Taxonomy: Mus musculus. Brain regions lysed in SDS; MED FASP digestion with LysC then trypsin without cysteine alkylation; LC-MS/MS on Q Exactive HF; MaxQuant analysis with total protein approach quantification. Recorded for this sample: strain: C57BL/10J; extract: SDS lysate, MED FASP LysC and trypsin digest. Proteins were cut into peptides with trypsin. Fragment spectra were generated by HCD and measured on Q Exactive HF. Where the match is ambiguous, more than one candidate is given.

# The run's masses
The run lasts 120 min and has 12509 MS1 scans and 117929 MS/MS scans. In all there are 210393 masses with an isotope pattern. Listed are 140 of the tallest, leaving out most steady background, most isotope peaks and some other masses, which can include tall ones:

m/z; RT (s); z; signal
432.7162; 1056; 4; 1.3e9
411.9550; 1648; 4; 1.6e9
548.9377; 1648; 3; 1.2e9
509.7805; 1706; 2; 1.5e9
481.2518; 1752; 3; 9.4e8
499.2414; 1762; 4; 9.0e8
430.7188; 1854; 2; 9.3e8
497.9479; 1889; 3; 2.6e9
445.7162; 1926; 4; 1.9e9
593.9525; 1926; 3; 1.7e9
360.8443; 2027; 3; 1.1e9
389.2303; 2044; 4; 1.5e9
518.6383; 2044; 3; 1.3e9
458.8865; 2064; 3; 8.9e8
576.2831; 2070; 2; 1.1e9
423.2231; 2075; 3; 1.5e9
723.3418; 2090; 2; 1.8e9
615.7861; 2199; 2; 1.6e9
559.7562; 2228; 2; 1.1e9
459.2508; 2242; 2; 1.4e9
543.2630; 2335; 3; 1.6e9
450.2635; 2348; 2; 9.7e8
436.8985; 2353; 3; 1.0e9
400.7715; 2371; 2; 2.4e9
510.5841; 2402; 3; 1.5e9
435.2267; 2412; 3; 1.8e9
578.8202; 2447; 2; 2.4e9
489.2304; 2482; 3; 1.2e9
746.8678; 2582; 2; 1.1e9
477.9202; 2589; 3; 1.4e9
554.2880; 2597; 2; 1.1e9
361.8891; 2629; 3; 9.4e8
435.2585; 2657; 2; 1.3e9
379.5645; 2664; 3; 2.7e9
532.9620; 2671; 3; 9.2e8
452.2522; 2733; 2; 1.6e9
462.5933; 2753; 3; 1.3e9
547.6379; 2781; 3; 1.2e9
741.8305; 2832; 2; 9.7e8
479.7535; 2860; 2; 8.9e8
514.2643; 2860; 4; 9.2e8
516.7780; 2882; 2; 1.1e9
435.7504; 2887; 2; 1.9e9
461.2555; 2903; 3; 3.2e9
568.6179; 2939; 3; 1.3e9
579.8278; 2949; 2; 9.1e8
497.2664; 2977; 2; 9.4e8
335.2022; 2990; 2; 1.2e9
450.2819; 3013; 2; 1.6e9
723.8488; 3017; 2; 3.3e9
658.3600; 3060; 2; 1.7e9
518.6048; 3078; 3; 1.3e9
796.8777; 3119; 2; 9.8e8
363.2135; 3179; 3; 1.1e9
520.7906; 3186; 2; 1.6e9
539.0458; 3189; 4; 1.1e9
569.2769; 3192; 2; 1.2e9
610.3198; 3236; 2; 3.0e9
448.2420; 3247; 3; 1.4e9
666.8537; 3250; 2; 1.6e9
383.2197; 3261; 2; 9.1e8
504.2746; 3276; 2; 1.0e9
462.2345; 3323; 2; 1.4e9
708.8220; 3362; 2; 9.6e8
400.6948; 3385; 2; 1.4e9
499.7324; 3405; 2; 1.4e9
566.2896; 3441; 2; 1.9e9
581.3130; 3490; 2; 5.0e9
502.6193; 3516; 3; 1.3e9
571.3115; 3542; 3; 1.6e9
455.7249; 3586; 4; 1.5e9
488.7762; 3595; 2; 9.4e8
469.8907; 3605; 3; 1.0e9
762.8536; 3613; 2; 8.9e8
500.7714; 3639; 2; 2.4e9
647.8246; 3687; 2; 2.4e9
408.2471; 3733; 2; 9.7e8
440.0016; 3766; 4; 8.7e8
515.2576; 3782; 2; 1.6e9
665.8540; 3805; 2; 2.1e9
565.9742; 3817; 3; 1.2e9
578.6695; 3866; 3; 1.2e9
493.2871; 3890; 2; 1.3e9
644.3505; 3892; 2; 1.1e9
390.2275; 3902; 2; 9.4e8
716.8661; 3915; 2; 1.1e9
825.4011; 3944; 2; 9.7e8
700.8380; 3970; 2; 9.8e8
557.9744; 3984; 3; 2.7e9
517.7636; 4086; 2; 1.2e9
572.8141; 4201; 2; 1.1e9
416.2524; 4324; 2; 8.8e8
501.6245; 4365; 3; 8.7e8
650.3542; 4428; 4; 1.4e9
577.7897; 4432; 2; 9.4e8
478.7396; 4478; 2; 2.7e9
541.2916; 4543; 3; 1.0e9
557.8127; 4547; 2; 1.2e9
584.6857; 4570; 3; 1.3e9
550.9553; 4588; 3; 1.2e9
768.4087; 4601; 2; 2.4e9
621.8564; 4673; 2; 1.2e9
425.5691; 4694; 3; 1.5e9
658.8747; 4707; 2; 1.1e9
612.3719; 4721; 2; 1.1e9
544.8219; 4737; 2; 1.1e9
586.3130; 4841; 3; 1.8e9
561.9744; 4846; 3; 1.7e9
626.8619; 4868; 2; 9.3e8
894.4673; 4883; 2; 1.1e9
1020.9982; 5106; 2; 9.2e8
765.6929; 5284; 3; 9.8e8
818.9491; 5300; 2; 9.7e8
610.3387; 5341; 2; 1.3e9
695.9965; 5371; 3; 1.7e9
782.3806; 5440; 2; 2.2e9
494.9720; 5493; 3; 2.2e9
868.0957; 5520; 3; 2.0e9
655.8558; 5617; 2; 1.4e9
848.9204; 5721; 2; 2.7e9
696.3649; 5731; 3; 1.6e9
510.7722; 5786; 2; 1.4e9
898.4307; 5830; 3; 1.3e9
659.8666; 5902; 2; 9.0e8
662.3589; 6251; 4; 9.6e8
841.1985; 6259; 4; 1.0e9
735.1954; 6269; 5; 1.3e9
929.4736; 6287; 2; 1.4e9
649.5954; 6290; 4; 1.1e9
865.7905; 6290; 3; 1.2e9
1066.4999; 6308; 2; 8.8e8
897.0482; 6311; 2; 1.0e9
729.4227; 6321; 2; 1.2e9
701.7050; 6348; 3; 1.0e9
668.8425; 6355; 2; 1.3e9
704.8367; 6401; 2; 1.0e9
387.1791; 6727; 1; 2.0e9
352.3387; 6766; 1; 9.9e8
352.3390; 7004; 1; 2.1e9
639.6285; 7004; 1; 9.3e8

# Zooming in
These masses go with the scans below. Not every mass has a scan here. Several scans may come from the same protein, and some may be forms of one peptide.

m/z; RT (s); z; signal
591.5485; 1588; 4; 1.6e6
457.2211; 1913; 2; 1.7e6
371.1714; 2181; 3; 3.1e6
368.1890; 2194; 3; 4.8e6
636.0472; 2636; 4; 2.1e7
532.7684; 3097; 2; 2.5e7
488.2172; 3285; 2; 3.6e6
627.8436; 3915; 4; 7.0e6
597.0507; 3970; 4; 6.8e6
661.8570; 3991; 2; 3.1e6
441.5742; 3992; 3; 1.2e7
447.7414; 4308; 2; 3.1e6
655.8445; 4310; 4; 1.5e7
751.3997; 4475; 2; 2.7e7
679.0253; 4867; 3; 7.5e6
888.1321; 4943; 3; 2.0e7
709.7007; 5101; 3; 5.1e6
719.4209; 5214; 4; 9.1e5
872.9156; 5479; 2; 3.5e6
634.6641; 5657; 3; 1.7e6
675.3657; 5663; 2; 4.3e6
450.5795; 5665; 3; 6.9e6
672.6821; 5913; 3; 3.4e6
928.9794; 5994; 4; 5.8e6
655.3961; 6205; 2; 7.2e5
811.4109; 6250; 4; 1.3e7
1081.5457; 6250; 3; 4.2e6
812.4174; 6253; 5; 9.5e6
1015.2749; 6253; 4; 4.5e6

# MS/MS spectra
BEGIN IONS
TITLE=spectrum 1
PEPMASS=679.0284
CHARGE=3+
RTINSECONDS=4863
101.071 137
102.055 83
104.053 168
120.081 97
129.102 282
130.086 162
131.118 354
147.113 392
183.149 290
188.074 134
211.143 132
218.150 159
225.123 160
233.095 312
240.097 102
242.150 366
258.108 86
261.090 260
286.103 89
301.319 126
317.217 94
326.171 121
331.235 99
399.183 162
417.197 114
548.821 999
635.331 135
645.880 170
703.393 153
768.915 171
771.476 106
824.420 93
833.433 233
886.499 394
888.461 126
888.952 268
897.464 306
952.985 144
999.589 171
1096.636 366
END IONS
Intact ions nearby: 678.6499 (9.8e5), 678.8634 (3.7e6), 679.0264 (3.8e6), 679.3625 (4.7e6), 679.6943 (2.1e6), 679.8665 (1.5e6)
Fragment assignments: y1+ at 147.113; y2+ at 218.150; y3+ at 331.235; y11++ at 645.880; y12++ at 703.393; y13++ at 768.915; y14++ at 833.433; y15++ at 897.464; b2+ at 242.150; y1-H2O+ at 129.102; y1-NH3+ at 130.086; y15-H2O++ at 888.461; y15-NH3++ at 888.952; y16-NH3++ at 952.985; b2-NH3+ at 225.123; internal DSLT at 417.197; Imm-Q at 101.071; Imm-E at 102.055; Imm-M at 104.053; Imm-F at 120.081
First choice: LQQEMDSLTFRNLQLAK [0.99]

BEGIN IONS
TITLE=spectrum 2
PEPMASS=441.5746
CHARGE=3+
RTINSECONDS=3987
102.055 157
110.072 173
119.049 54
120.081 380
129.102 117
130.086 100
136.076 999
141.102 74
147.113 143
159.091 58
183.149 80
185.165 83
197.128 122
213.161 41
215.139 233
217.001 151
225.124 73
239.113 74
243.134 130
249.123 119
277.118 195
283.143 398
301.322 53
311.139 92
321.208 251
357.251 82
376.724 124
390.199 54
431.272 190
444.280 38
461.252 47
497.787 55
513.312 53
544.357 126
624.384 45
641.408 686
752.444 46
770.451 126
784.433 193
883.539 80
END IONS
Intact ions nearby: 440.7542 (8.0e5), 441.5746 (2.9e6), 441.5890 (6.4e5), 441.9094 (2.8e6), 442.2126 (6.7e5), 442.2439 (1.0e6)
Fragment assignments: y1+ at 147.113; y4+ at 431.272; y5+ at 544.357; y6+ at 641.408; y6++ at 321.208; y7+ at 770.451; y8+ at 883.539; b2+ at 311.139; y1-H2O+ at 129.102; y1-NH3+ at 130.086; y6-NH3+ at 624.384; y7-H2O+ at 752.444; y7-H2O++ at 376.724; y9-H2O++ at 497.787; a2+ at 283.143; internal EL-CO at 215.139; internal EL-H2O at 225.124; internal EL at 243.134; internal FE-CO at 249.123; internal FE at 277.118; internal FEL at 390.199; Imm-E at 102.055; Imm-F at 120.081; Imm-Y at 136.076
First choice: YFELEPLARGK [0.99]

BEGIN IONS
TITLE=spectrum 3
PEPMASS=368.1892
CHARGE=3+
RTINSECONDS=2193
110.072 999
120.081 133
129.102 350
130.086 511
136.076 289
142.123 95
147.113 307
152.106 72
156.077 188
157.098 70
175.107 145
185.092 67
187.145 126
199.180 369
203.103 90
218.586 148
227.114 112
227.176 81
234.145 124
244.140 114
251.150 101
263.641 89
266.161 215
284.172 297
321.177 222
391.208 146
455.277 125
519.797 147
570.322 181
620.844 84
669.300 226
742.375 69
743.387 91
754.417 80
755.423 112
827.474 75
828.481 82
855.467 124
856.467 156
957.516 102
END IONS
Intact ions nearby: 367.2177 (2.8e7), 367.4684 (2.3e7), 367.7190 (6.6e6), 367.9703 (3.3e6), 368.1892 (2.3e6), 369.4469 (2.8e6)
Fragment assignments: y1+ at 147.113; y2+ at 234.145; y3+ at 321.177; b2+ at 244.140; b3+ at 391.208; b5+ at 669.300; y1-H2O+ at 129.102; y1-NH3+ at 130.086; b2-NH3+ at 227.114; Imm-F at 120.081; Imm-Y at 136.076
First choice: SRFYDLSSK [0.99]

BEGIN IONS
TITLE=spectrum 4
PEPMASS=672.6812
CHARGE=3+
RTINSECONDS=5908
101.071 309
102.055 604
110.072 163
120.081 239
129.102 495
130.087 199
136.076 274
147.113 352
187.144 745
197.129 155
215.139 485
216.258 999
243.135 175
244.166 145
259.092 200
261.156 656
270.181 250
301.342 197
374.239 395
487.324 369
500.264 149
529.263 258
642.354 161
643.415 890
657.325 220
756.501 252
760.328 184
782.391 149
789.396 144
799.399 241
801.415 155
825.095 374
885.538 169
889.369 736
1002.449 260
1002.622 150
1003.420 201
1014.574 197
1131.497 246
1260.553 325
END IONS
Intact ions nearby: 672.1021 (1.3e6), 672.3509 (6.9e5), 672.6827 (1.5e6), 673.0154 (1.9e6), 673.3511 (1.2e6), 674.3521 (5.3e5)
Fragment assignments: y1+ at 147.113; y2+ at 261.156; y3+ at 374.239; y4+ at 487.324; y4++ at 244.166; y6+ at 643.415; y7+ at 756.501; y8+ at 885.538; y9+ at 1014.574; b5+ at 529.263; b6+ at 657.325; b7+ at 760.328; b8+ at 889.369; b9+ at 1002.449; b10+ at 1131.497; b11+ at 1260.553; y1-H2O+ at 129.102; y1-NH3+ at 130.087; internal EI-CO at 215.139; internal EI at 243.135; internal EE at 259.092; internal LGV at 270.181; Imm-Q at 101.071; Imm-E at 102.055
First choice: KGDEVQCEIEELGVIINK [0.99]

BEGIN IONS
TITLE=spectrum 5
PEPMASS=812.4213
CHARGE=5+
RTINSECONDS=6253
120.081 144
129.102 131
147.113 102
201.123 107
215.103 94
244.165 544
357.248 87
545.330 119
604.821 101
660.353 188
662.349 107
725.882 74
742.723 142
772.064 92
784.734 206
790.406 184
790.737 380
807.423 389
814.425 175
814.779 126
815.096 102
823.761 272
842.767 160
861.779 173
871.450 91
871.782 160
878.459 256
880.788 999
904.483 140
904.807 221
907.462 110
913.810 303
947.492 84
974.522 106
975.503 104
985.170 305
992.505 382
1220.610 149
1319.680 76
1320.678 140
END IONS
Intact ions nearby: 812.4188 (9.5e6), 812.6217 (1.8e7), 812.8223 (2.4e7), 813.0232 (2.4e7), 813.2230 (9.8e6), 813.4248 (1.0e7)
Fragment assignments: y1+ at 147.113; y2+ at 244.165; y3+ at 357.248; y5+ at 545.330; y6+ at 660.353; y7+ at 807.423; y8+ at 878.459; y9+ at 992.505; y11+ at 1220.610; y12+ at 1319.680; b3++ at 201.123; b8+ at 974.522; b10++ at 604.821; b12++ at 725.882; b13++ at 790.406; b15++ at 907.462; b19+++ at 742.723; b21+++ at 790.737; b22+++ at 823.761; b23+++ at 842.767; b24+++ at 861.779; b25++ at 1320.678; b25+++ at 880.788; b26+++ at 913.810; b28+++ at 985.170; y1-H2O+ at 129.102; internal VD at 215.103; Imm-F at 120.081
First choice: MRLVQFQAPHLEEPHLGLESGVGGGVVDLNAFDSTLPK [0.99]

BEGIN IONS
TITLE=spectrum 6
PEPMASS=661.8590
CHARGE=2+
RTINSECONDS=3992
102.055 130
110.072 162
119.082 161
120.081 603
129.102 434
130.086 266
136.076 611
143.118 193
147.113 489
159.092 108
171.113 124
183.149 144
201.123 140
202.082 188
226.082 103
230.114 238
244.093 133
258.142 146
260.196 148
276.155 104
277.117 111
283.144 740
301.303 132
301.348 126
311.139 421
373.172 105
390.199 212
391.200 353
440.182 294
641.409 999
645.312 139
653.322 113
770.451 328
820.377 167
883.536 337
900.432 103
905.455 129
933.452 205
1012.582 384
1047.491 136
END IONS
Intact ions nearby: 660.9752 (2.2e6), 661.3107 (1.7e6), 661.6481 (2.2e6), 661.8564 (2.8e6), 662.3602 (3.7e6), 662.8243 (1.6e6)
Same neutral mass as scan 2, at another charge and at about the same time. The peaks in common include scan 2's b2+, y1+, y6+, y7+ and y8+.
Fragment assignments: y1+ at 147.113; y6+ at 641.409; y7+ at 770.451; y8+ at 883.536; y9+ at 1012.582; b2+ at 311.139; b3+ at 440.182; y1-H2O+ at 129.102; y1-NH3+ at 130.086; a2+ at 283.144; internal FE at 277.117; Imm-E at 102.055; Imm-F at 120.081; Imm-Y at 136.076
First choice: YFELEPLARGK [0.99]

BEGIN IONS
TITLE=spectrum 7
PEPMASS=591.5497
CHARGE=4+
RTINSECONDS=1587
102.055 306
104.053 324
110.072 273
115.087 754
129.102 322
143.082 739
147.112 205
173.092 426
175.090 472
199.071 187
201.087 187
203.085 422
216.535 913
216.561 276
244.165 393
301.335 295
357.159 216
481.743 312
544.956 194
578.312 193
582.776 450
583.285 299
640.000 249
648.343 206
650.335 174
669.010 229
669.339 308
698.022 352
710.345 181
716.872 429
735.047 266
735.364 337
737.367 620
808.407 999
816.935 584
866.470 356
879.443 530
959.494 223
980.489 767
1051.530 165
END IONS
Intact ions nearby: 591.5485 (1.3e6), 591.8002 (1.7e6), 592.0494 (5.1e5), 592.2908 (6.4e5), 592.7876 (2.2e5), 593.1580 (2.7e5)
Fragment assignments: y1+ at 147.112; y2+ at 244.165; y11++ at 648.343; y12++ at 716.872; y14++ at 816.935; y14+++ at 544.956; y15++ at 866.470; y17++ at 959.494; y17+++ at 640.000; y18+++ at 669.010; y19+++ at 698.022; b2+ at 143.082; y1-H2O+ at 129.102; a2+ at 115.087; internal AE-CO at 173.092; internal AE at 201.087; Imm-E at 102.055; Imm-H at 110.072; y18+++ M+1 at 669.339
First choice: AAESSGEVSIHNRLQTSQHSPK [0.90]

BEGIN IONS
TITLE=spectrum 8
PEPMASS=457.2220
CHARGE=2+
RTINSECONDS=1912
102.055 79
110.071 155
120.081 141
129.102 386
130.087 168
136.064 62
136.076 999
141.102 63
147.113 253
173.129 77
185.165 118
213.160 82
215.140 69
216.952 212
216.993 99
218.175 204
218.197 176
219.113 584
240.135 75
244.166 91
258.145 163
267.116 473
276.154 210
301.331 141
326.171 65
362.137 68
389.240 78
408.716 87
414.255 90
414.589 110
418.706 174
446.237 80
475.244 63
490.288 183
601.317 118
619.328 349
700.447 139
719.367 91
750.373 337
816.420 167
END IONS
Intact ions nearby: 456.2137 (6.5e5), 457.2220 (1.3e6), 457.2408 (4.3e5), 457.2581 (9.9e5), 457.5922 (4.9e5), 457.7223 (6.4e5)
Fragment assignments: y1+ at 147.113; y2+ at 276.154; y3+ at 389.240; y4+ at 490.288; y5+ at 619.328; y6+ at 750.373; y1-H2O+ at 129.102; y1-NH3+ at 130.087; y2-H2O+ at 258.145; y5-H2O+ at 601.317; a2+ at 267.116; internal TI at 215.140; internal MET at 362.137; Imm-E at 102.055; Imm-Y at 136.076
First choice: YMETIEK [0.99]

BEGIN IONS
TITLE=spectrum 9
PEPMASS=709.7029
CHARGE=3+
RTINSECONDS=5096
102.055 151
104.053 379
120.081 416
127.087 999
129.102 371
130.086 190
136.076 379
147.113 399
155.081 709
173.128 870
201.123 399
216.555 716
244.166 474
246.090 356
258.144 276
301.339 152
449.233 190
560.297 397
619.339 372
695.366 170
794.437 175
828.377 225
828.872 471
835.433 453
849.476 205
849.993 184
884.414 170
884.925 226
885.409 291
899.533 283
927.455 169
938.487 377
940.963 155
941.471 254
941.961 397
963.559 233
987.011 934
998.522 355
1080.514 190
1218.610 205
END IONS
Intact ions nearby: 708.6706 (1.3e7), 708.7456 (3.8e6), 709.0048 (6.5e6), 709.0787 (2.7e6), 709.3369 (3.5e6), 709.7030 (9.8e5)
Fragment assignments: y1+ at 147.113; y5+ at 449.233; y7+ at 619.339; y9+ at 835.433; y18++ at 938.487; y19++ at 987.011; b2+ at 155.081; b10+ at 1080.514; y1-H2O+ at 129.102; y1-NH3+ at 130.086; a2+ at 127.087; Imm-E at 102.055; Imm-Y at 136.076
First choice: GPPPARPEYDLVCIGLTGSGK [0.90]

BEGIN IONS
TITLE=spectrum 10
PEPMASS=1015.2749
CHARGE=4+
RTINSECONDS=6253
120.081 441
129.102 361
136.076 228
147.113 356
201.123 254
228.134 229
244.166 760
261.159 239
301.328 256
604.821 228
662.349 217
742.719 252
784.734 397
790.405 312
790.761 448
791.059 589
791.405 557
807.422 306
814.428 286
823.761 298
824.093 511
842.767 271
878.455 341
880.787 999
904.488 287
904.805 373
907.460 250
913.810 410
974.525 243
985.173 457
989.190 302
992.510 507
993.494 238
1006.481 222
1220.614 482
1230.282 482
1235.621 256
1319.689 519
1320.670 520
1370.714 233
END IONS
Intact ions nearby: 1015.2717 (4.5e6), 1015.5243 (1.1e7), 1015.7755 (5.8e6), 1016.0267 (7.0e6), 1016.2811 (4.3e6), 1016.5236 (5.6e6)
The same neutral mass as scan 5, at another charge and at about the same time. Shared peaks include that scan's b28+++, y1+, y2+, y7+, y8+, y9+, y11+ and y12+.
Fragment assignments: y1+ at 147.113; y2+ at 244.166; y7+ at 807.422; y8+ at 878.455; y9+ at 992.510; y11+ at 1220.614; y12+ at 1319.689; b3++ at 201.123; b8+ at 974.525; b10++ at 604.821; b13++ at 790.405; b15++ at 907.460; b19+++ at 742.719; b22+++ at 823.761; b23+++ at 842.767; b25++ at 1320.670; b25+++ at 880.787; b26+++ at 913.810; b28+++ at 985.173; y1-H2O+ at 129.102; internal VQ at 228.134; Imm-F at 120.081; b22+++ M+1 at 824.093
First choice: MRLVQFQAPHLEEPHLGLESGVGGGVVDLNAFDSTLPK [0.90]

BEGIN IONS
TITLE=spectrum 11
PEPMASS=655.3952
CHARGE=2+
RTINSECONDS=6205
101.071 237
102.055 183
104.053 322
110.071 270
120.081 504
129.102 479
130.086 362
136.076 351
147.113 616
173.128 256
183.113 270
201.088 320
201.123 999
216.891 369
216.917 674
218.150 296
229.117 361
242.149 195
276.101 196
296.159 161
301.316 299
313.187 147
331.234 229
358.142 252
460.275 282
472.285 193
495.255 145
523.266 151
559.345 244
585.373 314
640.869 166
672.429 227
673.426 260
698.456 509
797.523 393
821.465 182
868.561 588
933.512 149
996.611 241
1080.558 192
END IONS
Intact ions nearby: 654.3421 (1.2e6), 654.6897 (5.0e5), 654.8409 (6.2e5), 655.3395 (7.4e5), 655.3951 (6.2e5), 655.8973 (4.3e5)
Fragment assignments: y4+ at 472.285; y5+ at 585.373; y6+ at 698.456; y7+ at 797.523; y8+ at 868.561; y9+ at 996.611; b2+ at 201.088; b3-H2O+ at 296.159; b5-H2O+ at 495.255; a1+ at 102.055; internal ALQ at 313.187; Imm-Q at 101.071
First choice: EALQAVILSLPR [0.99]
Probably co-isolated: EVM(ox)QMLVELAK (2+), giving y1+ at 147.113; y2+ at 218.150; b2+ at 229.117; y3+ at 331.234; y4+ at 460.275; y5+ at 559.345; y6+ at 672.429

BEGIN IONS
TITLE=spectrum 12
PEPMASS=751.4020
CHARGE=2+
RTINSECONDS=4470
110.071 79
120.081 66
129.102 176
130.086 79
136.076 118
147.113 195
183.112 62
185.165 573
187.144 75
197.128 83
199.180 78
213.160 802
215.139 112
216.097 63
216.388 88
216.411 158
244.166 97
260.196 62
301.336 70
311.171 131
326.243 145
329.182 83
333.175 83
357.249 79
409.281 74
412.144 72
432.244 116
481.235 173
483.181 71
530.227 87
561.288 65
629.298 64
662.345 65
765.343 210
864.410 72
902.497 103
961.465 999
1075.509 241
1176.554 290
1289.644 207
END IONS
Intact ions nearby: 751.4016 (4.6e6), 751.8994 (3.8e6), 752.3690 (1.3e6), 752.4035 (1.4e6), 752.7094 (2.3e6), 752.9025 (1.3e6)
Fragment assignments: y1+ at 147.113; y3+ at 333.175; y4+ at 432.244; y5+ at 561.288; y7+ at 765.343; y8+ at 864.410; y9+ at 961.465; y9++ at 481.235; y10+ at 1075.509; y11+ at 1176.554; y12+ at 1289.644; b2+ at 213.160; b3+ at 326.243; y1-H2O+ at 129.102; y1-NH3+ at 130.086; b4-H2O+ at 409.281; a2+ at 185.165; internal LT-CO at 187.144; internal PV at 197.128; internal LT at 215.139; internal TN at 216.097; internal NPV at 311.171; internal LTN at 329.182; internal PVCTE at 530.227; internal PVCTEV at 629.298
First choice: IVLTNPVCTEVGEK [0.99]

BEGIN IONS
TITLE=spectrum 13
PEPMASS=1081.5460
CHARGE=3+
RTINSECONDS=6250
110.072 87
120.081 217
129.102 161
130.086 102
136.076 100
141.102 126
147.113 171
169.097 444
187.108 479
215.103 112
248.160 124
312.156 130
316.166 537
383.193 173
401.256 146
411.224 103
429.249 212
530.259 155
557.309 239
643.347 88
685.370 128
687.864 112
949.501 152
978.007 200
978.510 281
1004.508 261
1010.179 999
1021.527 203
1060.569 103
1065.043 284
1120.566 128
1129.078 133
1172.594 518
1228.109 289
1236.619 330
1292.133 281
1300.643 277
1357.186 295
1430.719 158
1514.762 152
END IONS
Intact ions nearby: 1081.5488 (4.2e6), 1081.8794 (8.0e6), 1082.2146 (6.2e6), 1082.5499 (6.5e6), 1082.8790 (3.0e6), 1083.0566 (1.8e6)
Fragment assignments: y1+ at 147.113; y2+ at 248.160; y3+ at 411.224; y10++ at 687.864; y16++ at 949.501; y17++ at 978.007; y18++ at 1021.527; y19++ at 1065.043; y20++ at 1129.078; y21++ at 1172.594; y22++ at 1236.619; y23++ at 1300.643; y24++ at 1357.186; y25++ at 1430.719; y27++ at 1514.762; y27+++ at 1010.179; b2+ at 215.103; b3+ at 312.156; b4+ at 383.193; b5+ at 530.259; b6+ at 643.347; y1-H2O+ at 129.102; y1-NH3+ at 130.086; y20-NH3++ at 1120.566; y22-NH3++ at 1228.109; y23-NH3++ at 1292.133; a2+ at 187.108; internal PA-CO at 141.102; internal PA at 169.097; internal PAF at 316.166; internal PAFL at 429.249; internal PAFLQ at 557.309; internal PAFLQQ at 685.370; Imm-H at 110.072; Imm-F at 120.081; Imm-Y at 136.076; y17++ M+1 at 978.510
First choice: DVPAFLQQSQSSGPGQAAVWHRLEELYTK [0.99]

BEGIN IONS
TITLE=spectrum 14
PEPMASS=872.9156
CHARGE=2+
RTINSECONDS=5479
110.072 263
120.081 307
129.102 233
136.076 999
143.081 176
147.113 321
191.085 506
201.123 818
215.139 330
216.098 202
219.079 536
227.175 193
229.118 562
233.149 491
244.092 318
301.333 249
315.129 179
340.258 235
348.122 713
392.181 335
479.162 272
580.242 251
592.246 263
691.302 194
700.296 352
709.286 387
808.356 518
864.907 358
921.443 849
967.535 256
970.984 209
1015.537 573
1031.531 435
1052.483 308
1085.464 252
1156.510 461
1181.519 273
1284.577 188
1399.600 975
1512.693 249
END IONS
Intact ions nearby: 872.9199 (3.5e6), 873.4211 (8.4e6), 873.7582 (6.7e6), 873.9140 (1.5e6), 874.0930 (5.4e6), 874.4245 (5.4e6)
Fragment assignments: y2+ at 233.149; b2+ at 219.079; b3+ at 348.122; b4+ at 479.162; b5+ at 592.246; b6+ at 691.302; b9+ at 1085.464; b10+ at 1156.510; b11+ at 1284.577; b12+ at 1399.600; b12++ at 700.296; b13+ at 1512.693; y2-H2O+ at 215.139; a2+ at 191.085; internal AQD at 315.129; Imm-H at 110.072
First choice: SMEMLVEHQAQDILT [0.99]

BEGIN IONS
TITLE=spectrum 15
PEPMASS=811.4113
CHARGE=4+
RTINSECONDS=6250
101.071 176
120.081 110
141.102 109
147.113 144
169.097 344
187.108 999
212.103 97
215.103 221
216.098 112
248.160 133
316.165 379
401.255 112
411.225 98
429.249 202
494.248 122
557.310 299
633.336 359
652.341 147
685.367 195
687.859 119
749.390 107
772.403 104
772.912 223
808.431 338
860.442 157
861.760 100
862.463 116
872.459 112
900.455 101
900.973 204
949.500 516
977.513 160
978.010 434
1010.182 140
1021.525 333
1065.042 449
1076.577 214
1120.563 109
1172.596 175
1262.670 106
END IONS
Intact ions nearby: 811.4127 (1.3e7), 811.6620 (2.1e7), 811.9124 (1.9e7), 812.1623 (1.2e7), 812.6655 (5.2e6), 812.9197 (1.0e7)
Same neutral mass as scan 13, in a different charge state and at about the same time. Recurring here: scan 13's y3+, y10++, y16++, y17++, y18++, y19++, y21++ and y27+++.
Fragment assignments: y1+ at 147.113; y2+ at 248.160; y3+ at 411.225; y10++ at 687.859; y12++ at 772.912; y13++ at 808.431; y14++ at 872.459; y15++ at 900.973; y16++ at 949.500; y16+++ at 633.336; y17++ at 978.010; y17+++ at 652.341; y18++ at 1021.525; y19++ at 1065.042; y21++ at 1172.596; y27+++ at 1010.182; b2+ at 215.103; y20-NH3++ at 1120.563; a2+ at 187.108; internal PA-CO at 141.102; internal PA at 169.097; internal GPG at 212.103; internal QS at 216.098; internal PAF at 316.165; internal PAFL at 429.249; internal AVWH at 494.248; internal PAFLQ at 557.310; internal PAFLQQ at 685.367; Imm-Q at 101.071; Imm-F at 120.081
First choice: DVPAFLQQSQSSGPGQAAVWHRLEELYTK [0.99]

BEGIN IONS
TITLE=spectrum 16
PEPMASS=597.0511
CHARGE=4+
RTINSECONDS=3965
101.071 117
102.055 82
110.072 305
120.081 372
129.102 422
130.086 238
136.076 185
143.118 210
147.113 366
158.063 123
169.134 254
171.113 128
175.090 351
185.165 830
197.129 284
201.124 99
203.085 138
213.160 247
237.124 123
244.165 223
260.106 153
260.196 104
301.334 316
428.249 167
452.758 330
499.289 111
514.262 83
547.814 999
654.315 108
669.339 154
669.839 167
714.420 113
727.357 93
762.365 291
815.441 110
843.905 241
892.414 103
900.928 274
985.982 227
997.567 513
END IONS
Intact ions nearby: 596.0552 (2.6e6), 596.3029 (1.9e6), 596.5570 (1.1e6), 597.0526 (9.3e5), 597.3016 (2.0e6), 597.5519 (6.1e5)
Fragment assignments: y1+ at 147.113; y2+ at 244.165; y11++ at 669.339; y13++ at 762.365; y14++ at 843.905; y15++ at 900.928; y17++ at 985.982; b2+ at 213.160; y1-H2O+ at 129.102; y1-NH3+ at 130.086; y15-NH3++ at 892.414; a2+ at 185.165; internal CVG at 260.106; Imm-Q at 101.071; Imm-E at 102.055; Imm-H at 110.072; Imm-Y at 136.076; y11++ M+1 at 669.839
First choice: VICVGLNYADHCQEQNVRVPK [0.90]

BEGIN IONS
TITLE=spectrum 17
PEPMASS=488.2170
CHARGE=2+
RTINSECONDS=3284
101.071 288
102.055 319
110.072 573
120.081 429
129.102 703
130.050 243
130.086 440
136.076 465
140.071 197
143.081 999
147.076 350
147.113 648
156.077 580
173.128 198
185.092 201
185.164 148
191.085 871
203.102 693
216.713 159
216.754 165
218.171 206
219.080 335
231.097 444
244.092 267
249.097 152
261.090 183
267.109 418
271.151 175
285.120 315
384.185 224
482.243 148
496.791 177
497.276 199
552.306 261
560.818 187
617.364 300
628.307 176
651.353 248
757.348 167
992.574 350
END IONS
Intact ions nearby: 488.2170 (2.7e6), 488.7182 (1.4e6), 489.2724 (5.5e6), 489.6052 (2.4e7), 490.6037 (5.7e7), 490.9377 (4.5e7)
Fragment assignments: y1+ at 156.077; y2+ at 285.120; y3+ at 384.185; y4+ at 497.276; y5+ at 628.307; y6+ at 757.348; b2+ at 219.080; y2-H2O+ at 267.109; a2+ at 191.085; Imm-E at 102.055; Imm-H at 110.072
First choice: SMEMLVEH [0.99]

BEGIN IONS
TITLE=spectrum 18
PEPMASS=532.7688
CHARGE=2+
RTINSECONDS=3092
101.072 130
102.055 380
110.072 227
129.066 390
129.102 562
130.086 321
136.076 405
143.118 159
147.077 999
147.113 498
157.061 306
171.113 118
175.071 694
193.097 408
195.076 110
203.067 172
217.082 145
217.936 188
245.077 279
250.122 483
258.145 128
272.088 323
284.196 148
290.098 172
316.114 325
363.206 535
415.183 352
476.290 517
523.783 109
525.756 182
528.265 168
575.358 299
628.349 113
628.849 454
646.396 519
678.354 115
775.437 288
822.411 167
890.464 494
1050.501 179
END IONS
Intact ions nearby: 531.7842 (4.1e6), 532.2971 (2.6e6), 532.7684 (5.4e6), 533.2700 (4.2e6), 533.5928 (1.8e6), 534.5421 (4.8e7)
Fragment assignments: y1+ at 147.113; y2+ at 250.122; y3+ at 363.206; y4+ at 476.290; y5+ at 575.358; y6+ at 646.396; y7+ at 775.437; y8+ at 890.464; b2+ at 175.071; b3+ at 290.098; y1-H2O+ at 129.102; y1-NH3+ at 130.086; b2-H2O+ at 157.061; b3-H2O+ at 272.088; a2+ at 147.077; internal AV-CO at 143.118; internal AV at 171.113; internal SD at 203.067; internal DE-CO at 217.082; internal DE at 245.077; internal AVI at 284.196; internal DEA at 316.114; internal DEAV at 415.183; Imm-E at 102.055
First choice: SSDEAVILCK [0.99]

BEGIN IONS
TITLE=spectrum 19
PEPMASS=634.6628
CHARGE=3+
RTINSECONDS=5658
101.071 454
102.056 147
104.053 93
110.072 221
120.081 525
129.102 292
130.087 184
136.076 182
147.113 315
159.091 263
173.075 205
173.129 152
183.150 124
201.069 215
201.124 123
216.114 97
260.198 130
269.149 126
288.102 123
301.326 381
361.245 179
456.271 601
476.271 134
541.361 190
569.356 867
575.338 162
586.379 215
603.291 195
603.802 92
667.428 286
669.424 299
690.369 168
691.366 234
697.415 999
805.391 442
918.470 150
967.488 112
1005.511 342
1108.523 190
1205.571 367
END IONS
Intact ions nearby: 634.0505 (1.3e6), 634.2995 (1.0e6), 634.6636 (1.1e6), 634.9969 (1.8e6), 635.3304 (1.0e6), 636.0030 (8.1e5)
Fragment assignments: y1+ at 147.113; y2+ at 260.198; y3+ at 361.245; y4+ at 476.271; y5+ at 575.338; y6+ at 690.369; y7+ at 805.391; y8+ at 918.470; y9+ at 1005.511; y10+ at 1108.523; y11+ at 1205.571; y11++ at 603.291; b3+ at 456.271; b4+ at 569.356; b5+ at 697.415; y1-H2O+ at 129.102; y1-NH3+ at 130.087; b8-NH3+ at 967.488; a4+ at 541.361; a5+ at 669.424; internal PC-CO at 173.075; internal SL-CO at 173.129; internal PC at 201.069; internal SL at 201.124; internal PCS at 288.102; Imm-Q at 101.071; Imm-W at 159.091
First choice: RWILQPCSLDDVDTLK [0.99]

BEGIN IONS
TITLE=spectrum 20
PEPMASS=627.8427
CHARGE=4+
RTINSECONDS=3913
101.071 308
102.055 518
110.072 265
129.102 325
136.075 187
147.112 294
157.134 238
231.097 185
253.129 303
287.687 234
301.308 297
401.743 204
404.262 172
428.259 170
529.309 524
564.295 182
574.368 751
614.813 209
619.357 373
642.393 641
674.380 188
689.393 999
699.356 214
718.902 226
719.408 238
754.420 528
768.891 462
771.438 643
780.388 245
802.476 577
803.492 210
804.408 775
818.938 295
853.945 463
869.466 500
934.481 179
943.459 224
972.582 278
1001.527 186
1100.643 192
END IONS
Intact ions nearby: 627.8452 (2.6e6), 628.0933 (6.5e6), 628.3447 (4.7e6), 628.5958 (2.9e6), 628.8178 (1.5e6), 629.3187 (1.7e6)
Fragment assignments: y1+ at 147.112; y3+ at 404.262; y5+ at 574.368; y5++ at 287.687; y6+ at 689.393; y7+ at 802.476; y7++ at 401.743; y9+ at 972.582; y10+ at 1100.643; y11++ at 619.357; y13++ at 718.902; y14++ at 754.420; y15++ at 818.938; y16++ at 869.466; b4+ at 428.259; b5+ at 529.309; b6+ at 642.393; b7+ at 771.438; b9+ at 1001.527; b14++ at 768.891; b15++ at 804.408; b16++ at 853.945; y1-H2O+ at 129.102; y12-H2O++ at 674.380; internal ET at 231.097; Imm-Q at 101.071; Imm-E at 102.055; Imm-H at 110.072; y13++ M+1 at 719.408
First choice: SRLATLETEAAQHQAVIDGLTRK [0.99]

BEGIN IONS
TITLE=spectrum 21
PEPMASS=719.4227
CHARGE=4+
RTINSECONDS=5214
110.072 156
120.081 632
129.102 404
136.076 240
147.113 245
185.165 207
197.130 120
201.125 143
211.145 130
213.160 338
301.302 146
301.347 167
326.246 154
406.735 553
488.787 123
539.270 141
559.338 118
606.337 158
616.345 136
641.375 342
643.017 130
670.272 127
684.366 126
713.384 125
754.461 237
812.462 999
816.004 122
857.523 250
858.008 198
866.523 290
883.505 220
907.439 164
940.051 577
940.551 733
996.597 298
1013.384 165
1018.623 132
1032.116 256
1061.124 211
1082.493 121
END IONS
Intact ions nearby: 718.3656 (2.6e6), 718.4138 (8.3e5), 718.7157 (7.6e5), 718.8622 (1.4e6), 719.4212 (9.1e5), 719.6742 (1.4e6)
Fragment assignments: y1+ at 147.113; y5+ at 616.345; y7+ at 812.462; y7++ at 406.735; y8+ at 883.505; y9+ at 996.597; y19++ at 1061.124; b6+ at 641.375; b7+ at 754.461; b15++ at 816.004; b16++ at 866.523; b17++ at 940.051; b19++ at 1032.116; y1-H2O+ at 129.102; b16-H2O++ at 857.523; b16-NH3++ at 858.008; internal VI-CO at 185.165; internal PV at 197.130; internal VT at 201.125; internal LP at 211.145; internal VI at 213.160; Imm-F at 120.081; b17++ M+1 at 940.551
First choice: RALATQLPVIPRSQVTFLAPVTRPDK [0.90]

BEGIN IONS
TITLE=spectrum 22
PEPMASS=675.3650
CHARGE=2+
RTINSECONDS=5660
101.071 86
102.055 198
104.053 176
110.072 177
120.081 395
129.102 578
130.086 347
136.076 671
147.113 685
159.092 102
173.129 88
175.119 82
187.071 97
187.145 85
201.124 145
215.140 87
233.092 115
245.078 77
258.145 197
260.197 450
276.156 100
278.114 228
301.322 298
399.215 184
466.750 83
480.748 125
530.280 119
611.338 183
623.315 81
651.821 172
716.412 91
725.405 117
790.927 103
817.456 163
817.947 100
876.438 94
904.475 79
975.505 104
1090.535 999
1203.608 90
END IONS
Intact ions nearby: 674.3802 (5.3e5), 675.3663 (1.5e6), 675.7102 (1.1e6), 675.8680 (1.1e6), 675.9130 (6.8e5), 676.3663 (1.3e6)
Fragment assignments: y1+ at 147.113; y2+ at 260.197; b2+ at 187.071; b6+ at 716.412; b8+ at 876.438; b9+ at 975.505; b10+ at 1090.535; b11+ at 1203.608; y1-H2O+ at 129.102; y1-NH3+ at 130.086; Imm-F at 120.081
First choice: DALRFLGCVDIK [0.99]

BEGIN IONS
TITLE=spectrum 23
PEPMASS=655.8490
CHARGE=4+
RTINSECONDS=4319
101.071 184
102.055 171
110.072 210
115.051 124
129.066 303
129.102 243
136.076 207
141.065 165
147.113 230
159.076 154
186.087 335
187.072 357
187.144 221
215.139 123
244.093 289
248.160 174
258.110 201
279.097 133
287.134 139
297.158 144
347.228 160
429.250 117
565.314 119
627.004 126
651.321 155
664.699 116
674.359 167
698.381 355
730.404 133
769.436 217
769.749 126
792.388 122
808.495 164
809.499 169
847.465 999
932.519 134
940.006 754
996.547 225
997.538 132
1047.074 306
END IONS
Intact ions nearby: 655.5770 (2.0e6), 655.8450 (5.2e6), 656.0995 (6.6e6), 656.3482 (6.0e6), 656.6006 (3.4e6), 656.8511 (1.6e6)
Fragment assignments: y1+ at 147.113; y2+ at 248.160; y3+ at 347.228; y13++ at 730.404; y15++ at 847.465; y15+++ at 565.314; y17++ at 940.006; y17+++ at 627.004; y18++ at 996.547; y18+++ at 664.699; y19++ at 1047.074; y19+++ at 698.381; b2+ at 129.066; b3+ at 186.087; y1-H2O+ at 129.102; a2+ at 101.071; internal GG at 115.051; internal GE-CO at 159.076; internal GE at 187.072; internal TL-CO at 187.144; internal TL at 215.139; internal QD at 244.093; Imm-E at 102.055; Imm-H at 110.072
First choice: AGGEGGVTLGQPHLSRQDLATLDVTK [0.90]

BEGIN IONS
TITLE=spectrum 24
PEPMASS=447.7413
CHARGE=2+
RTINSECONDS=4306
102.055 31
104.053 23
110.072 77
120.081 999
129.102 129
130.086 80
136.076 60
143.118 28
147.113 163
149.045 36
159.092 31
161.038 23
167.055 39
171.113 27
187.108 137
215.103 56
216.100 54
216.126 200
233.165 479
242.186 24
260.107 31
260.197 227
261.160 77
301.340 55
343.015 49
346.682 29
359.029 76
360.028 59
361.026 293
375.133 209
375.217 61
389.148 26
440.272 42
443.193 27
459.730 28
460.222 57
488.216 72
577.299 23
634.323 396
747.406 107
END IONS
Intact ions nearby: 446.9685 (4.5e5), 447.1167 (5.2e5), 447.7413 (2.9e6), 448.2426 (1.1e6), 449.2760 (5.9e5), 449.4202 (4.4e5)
Relative to scan 22, this peptide measures about 455.25 Da lighter. Recurring here: scan 22's y1+ and y2+. Shifted by that mass: that scan's b6+ to 261.160 (b2+ here).
Fragment assignments: y1+ at 147.113; y2+ at 260.197; y5+ at 577.299; y6+ at 634.323; y7+ at 747.406; b2+ at 261.160; y1-H2O+ at 129.102; y1-NH3+ at 130.086; y2-H2O+ at 242.186; a2+ at 233.165; internal LG-CO at 143.118; internal GC at 161.038; internal LG at 171.113; internal VD-CO at 187.108; internal VD at 215.103; internal GCV at 260.107; internal GCVD at 375.133; Imm-F at 120.081
First choice: FLGCVDIK [0.99]

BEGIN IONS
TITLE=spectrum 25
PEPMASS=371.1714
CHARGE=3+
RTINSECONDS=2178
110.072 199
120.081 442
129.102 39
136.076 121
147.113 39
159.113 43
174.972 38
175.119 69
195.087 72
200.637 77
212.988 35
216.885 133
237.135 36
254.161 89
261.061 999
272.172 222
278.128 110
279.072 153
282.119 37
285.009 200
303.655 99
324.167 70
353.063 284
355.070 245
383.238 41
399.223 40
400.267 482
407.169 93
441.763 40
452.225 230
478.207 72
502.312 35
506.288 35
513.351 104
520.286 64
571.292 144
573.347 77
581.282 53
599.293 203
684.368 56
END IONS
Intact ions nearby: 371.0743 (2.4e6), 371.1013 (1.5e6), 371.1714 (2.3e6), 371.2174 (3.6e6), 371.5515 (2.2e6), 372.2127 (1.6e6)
Fragment assignments: y1+ at 175.119; y2+ at 278.128; y3+ at 407.169; y4+ at 478.207; b3+ at 324.167; a2+ at 159.113; Imm-H at 110.072; Imm-F at 120.081; Imm-Y at 136.076
First choice: SVHFYAECR [0.99]
Probably co-isolated: HGSLGFLPRK (3+), giving y1+ at 147.113; b2+ at 195.087; b3+ at 282.119; y3+ at 400.267; b5+ at 452.225; y4+ at 513.351; b6+ at 599.293

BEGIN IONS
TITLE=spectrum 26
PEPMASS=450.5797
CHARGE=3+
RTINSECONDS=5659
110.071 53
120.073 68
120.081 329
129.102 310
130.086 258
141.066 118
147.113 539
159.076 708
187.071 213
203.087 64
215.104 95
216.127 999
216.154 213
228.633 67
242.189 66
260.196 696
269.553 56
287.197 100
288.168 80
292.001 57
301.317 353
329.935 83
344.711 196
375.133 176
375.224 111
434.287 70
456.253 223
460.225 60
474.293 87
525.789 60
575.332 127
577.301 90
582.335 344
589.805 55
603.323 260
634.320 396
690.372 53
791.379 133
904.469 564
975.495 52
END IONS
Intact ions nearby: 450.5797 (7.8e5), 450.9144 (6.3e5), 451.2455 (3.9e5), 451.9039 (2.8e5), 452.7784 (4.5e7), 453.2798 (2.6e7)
Same neutral mass as scan 22, in a different charge state and at about the same time. Shared peaks include that scan's b2+, b9+, y1+ and y2+.
Fragment assignments: y1+ at 147.113; y2+ at 260.196; y3+ at 375.224; y4+ at 474.293; y5+ at 577.301; y6+ at 634.320; y9++ at 525.789; y10++ at 582.335; b2+ at 187.071; b4+ at 456.253; b4++ at 228.633; b5+ at 603.323; b9+ at 975.495; y1-H2O+ at 129.102; y1-NH3+ at 130.086; y2-H2O+ at 242.189; a2+ at 159.076; a5+ at 575.332; internal CV at 203.087; internal VD at 215.104; internal GCVD at 375.133; Imm-F at 120.081
First choice: DALRFLGCVDIK [0.99]

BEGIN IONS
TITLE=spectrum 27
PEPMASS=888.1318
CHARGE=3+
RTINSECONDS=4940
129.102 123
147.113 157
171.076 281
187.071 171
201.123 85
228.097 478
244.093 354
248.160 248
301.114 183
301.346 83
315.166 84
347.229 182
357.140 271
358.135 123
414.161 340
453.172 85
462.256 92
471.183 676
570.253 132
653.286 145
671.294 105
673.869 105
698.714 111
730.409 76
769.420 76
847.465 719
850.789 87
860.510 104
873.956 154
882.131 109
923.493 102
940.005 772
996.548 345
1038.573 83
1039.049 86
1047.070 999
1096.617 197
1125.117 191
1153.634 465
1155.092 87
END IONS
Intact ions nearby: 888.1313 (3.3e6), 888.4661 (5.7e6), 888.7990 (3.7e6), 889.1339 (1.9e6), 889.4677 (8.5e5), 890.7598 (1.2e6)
Relative to scan 23, the neutral mass is about 42.01 Da heavier. Recurring here: that scan's y1+, y2+, y3+, y13++, y15++, y17++, y18++ and y19++. Shifted by that mass: scan 23's b2+ to 171.076, b3+ to 228.097.
Fragment assignments: y1+ at 147.113; y2+ at 248.160; y3+ at 347.229; y4+ at 462.256; y8+ at 860.510; y12++ at 673.869; y13++ at 730.409; y15++ at 847.465; y17++ at 940.005; y18++ at 996.548; y19++ at 1047.070; y21++ at 1125.117; y22++ at 1153.634; b2+ at 171.076; b3+ at 228.097; b4+ at 357.140; b5+ at 414.161; b6+ at 471.183; b7+ at 570.253; b8+ at 671.294; y1-H2O+ at 129.102; b6-H2O+ at 453.172; b8-H2O+ at 653.286; precursor-H2O+++ at 882.131; internal GE at 187.071; internal VT at 201.123; internal QD at 244.093; internal GGEG at 301.114; internal GGVT at 315.166
First choice: (ac)-AGGEGGVTLGQPHLSRQDLATLDVTK [0.99]

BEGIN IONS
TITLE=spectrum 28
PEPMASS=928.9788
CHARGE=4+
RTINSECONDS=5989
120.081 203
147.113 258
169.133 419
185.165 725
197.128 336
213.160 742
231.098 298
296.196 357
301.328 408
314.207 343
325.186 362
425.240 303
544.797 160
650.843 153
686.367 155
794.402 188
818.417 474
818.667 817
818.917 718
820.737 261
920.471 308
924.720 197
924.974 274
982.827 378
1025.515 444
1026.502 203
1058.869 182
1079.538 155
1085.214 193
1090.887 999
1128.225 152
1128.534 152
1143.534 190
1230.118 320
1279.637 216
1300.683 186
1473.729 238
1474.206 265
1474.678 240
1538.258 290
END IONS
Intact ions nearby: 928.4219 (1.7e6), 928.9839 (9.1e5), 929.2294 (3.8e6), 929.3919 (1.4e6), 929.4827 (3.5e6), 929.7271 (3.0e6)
Fragment assignments: y1+ at 147.113; y9++ at 544.797; y11+ at 1300.683; y11++ at 650.843; y12++ at 686.367; y14++ at 794.402; y19++ at 1079.538; y22++ at 1230.118; y23++ at 1279.637; y27++ at 1473.729; y27+++ at 982.827; y28+++ at 1025.515; y30+++ at 1090.887; b2+ at 213.160; b3+ at 314.207; b3-H2O+ at 296.196; b4-H2O+ at 425.240; a2+ at 185.165; precursor-NH3++++ at 924.720; internal PV-CO at 169.133; internal PV at 197.128; internal TE at 231.098; internal PVQ at 325.186; precursor-NH3++++ M+1 at 924.974
First choice: VLTEPVQSTSLVGMLTRTPDSEAPDVESREDLIK [0.90]

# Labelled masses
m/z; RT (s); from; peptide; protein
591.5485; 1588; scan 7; AAESSGEVSIHNRLQTSQHSPK; Iqsec3
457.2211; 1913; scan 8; YMETIEK; Ppp1r21
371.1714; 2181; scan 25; SVHFYAECR; Ppp1r21
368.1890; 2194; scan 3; SRFYDLSSK; Psmd13
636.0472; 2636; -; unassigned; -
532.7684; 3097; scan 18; SSDEAVILCK; Psmd13
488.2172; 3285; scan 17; SMEMLVEH; Psmd13
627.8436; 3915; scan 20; SRLATLETEAAQHQAVIDGLTRK; Ppp1r21
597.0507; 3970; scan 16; VICVGLNYADHCQEQNVRVPK; Fahd2a
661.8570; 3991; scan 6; YFELEPLARGK; Arl15
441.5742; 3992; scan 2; YFELEPLARGK; Arl15
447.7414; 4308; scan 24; FLGCVDIK; Psmd13
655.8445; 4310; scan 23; AGGEGGVTLGQPHLSRQDLATLDVTK; Eif2s3x
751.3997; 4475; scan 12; IVLTNPVCTEVGEK; Eif2s3x (or a close relative)
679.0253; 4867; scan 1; LQQEMDSLTFRNLQLAK; Ppp1r21
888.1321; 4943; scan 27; (ac)-AGGEGGVTLGQPHLSRQDLATLDVTK; Eif2s3x
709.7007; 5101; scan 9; GPPPARPEYDLVCIGLTGSGK; Arl15
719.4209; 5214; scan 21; RALATQLPVIPRSQVTFLAPVTRPDK; Fahd2a
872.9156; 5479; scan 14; SMEMLVEHQAQDILT; Psmd13
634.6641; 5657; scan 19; RWILQPCSLDDVDTLK; Arl15
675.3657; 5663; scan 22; DALRFLGCVDIK; Psmd13
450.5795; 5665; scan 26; DALRFLGCVDIK; Psmd13
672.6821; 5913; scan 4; KGDEVQCEIEELGVIINK; Fahd2a
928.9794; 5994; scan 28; VLTEPVQSTSLVGMLTRTPDSEAPDVESREDLIK; Ppp1r21
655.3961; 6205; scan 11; EALQAVILSLPR; Iqsec3
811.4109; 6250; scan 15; DVPAFLQQSQSSGPGQAAVWHRLEELYTK; Psmd13
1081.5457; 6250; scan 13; DVPAFLQQSQSSGPGQAAVWHRLEELYTK; Psmd13
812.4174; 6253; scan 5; MRLVQFQAPHLEEPHLGLESGVGGGVVDLNAFDSTLPK; Fahd2a
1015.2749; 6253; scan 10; MRLVQFQAPHLEEPHLGLESGVGGGVVDLNAFDSTLPK; Fahd2a

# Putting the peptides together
- Scans 1, 8, 20, 25 and 28: 5 peptides of Protein phosphatase 1 regulatory subunit 21 (Ppp1r21, Q3TDD9). These scans cover residues 55-71, 142-171, 635-668 and 689-697 of its 780 residues.
- Scans 2, 6, 9 and 19: 3 peptides of ADP-ribosylation factor-like protein 15 (Arl15, Q8BGR6). These scans cover residues 25-45 and 158-184 of its 204 residues.
- Scans 3, 13, 14, 15, 17, 18, 22, 24 and 26: 7 peptides of 26S proteasome non-ATPase regulatory subunit 13 (Psmd13, Q9WVJ2). These scans cover residues 3-31, 106-115, 153-161, 175-186 and 362-376 of its 376 residues.
- Scans 4, 5, 10, 16 and 21: 4 peptides of Oxaloacetate tautomerase Fahd2a, mitochondrial (Fahd2a, Q3TC72). These scans cover residues 27-64, 82-128 and 294-311 of its 313 residues.
- Scans 7 and 11: 2 peptides of IQ motif and SEC7 domain-containing protein 3 (Iqsec3, Q3TES0). These scans cover residues 624-635 and 1036-1057 of its 1195 residues.
- Scans 12, 23 and 27: 2 peptides of Eukaryotic translation initiation factor 2 subunit 3, X-linked (Eif2s3x, Q9Z0N1). These scans cover residues 2-27 and 427-440 of its 472 residues. 1 of the peptides could also come from a close relative.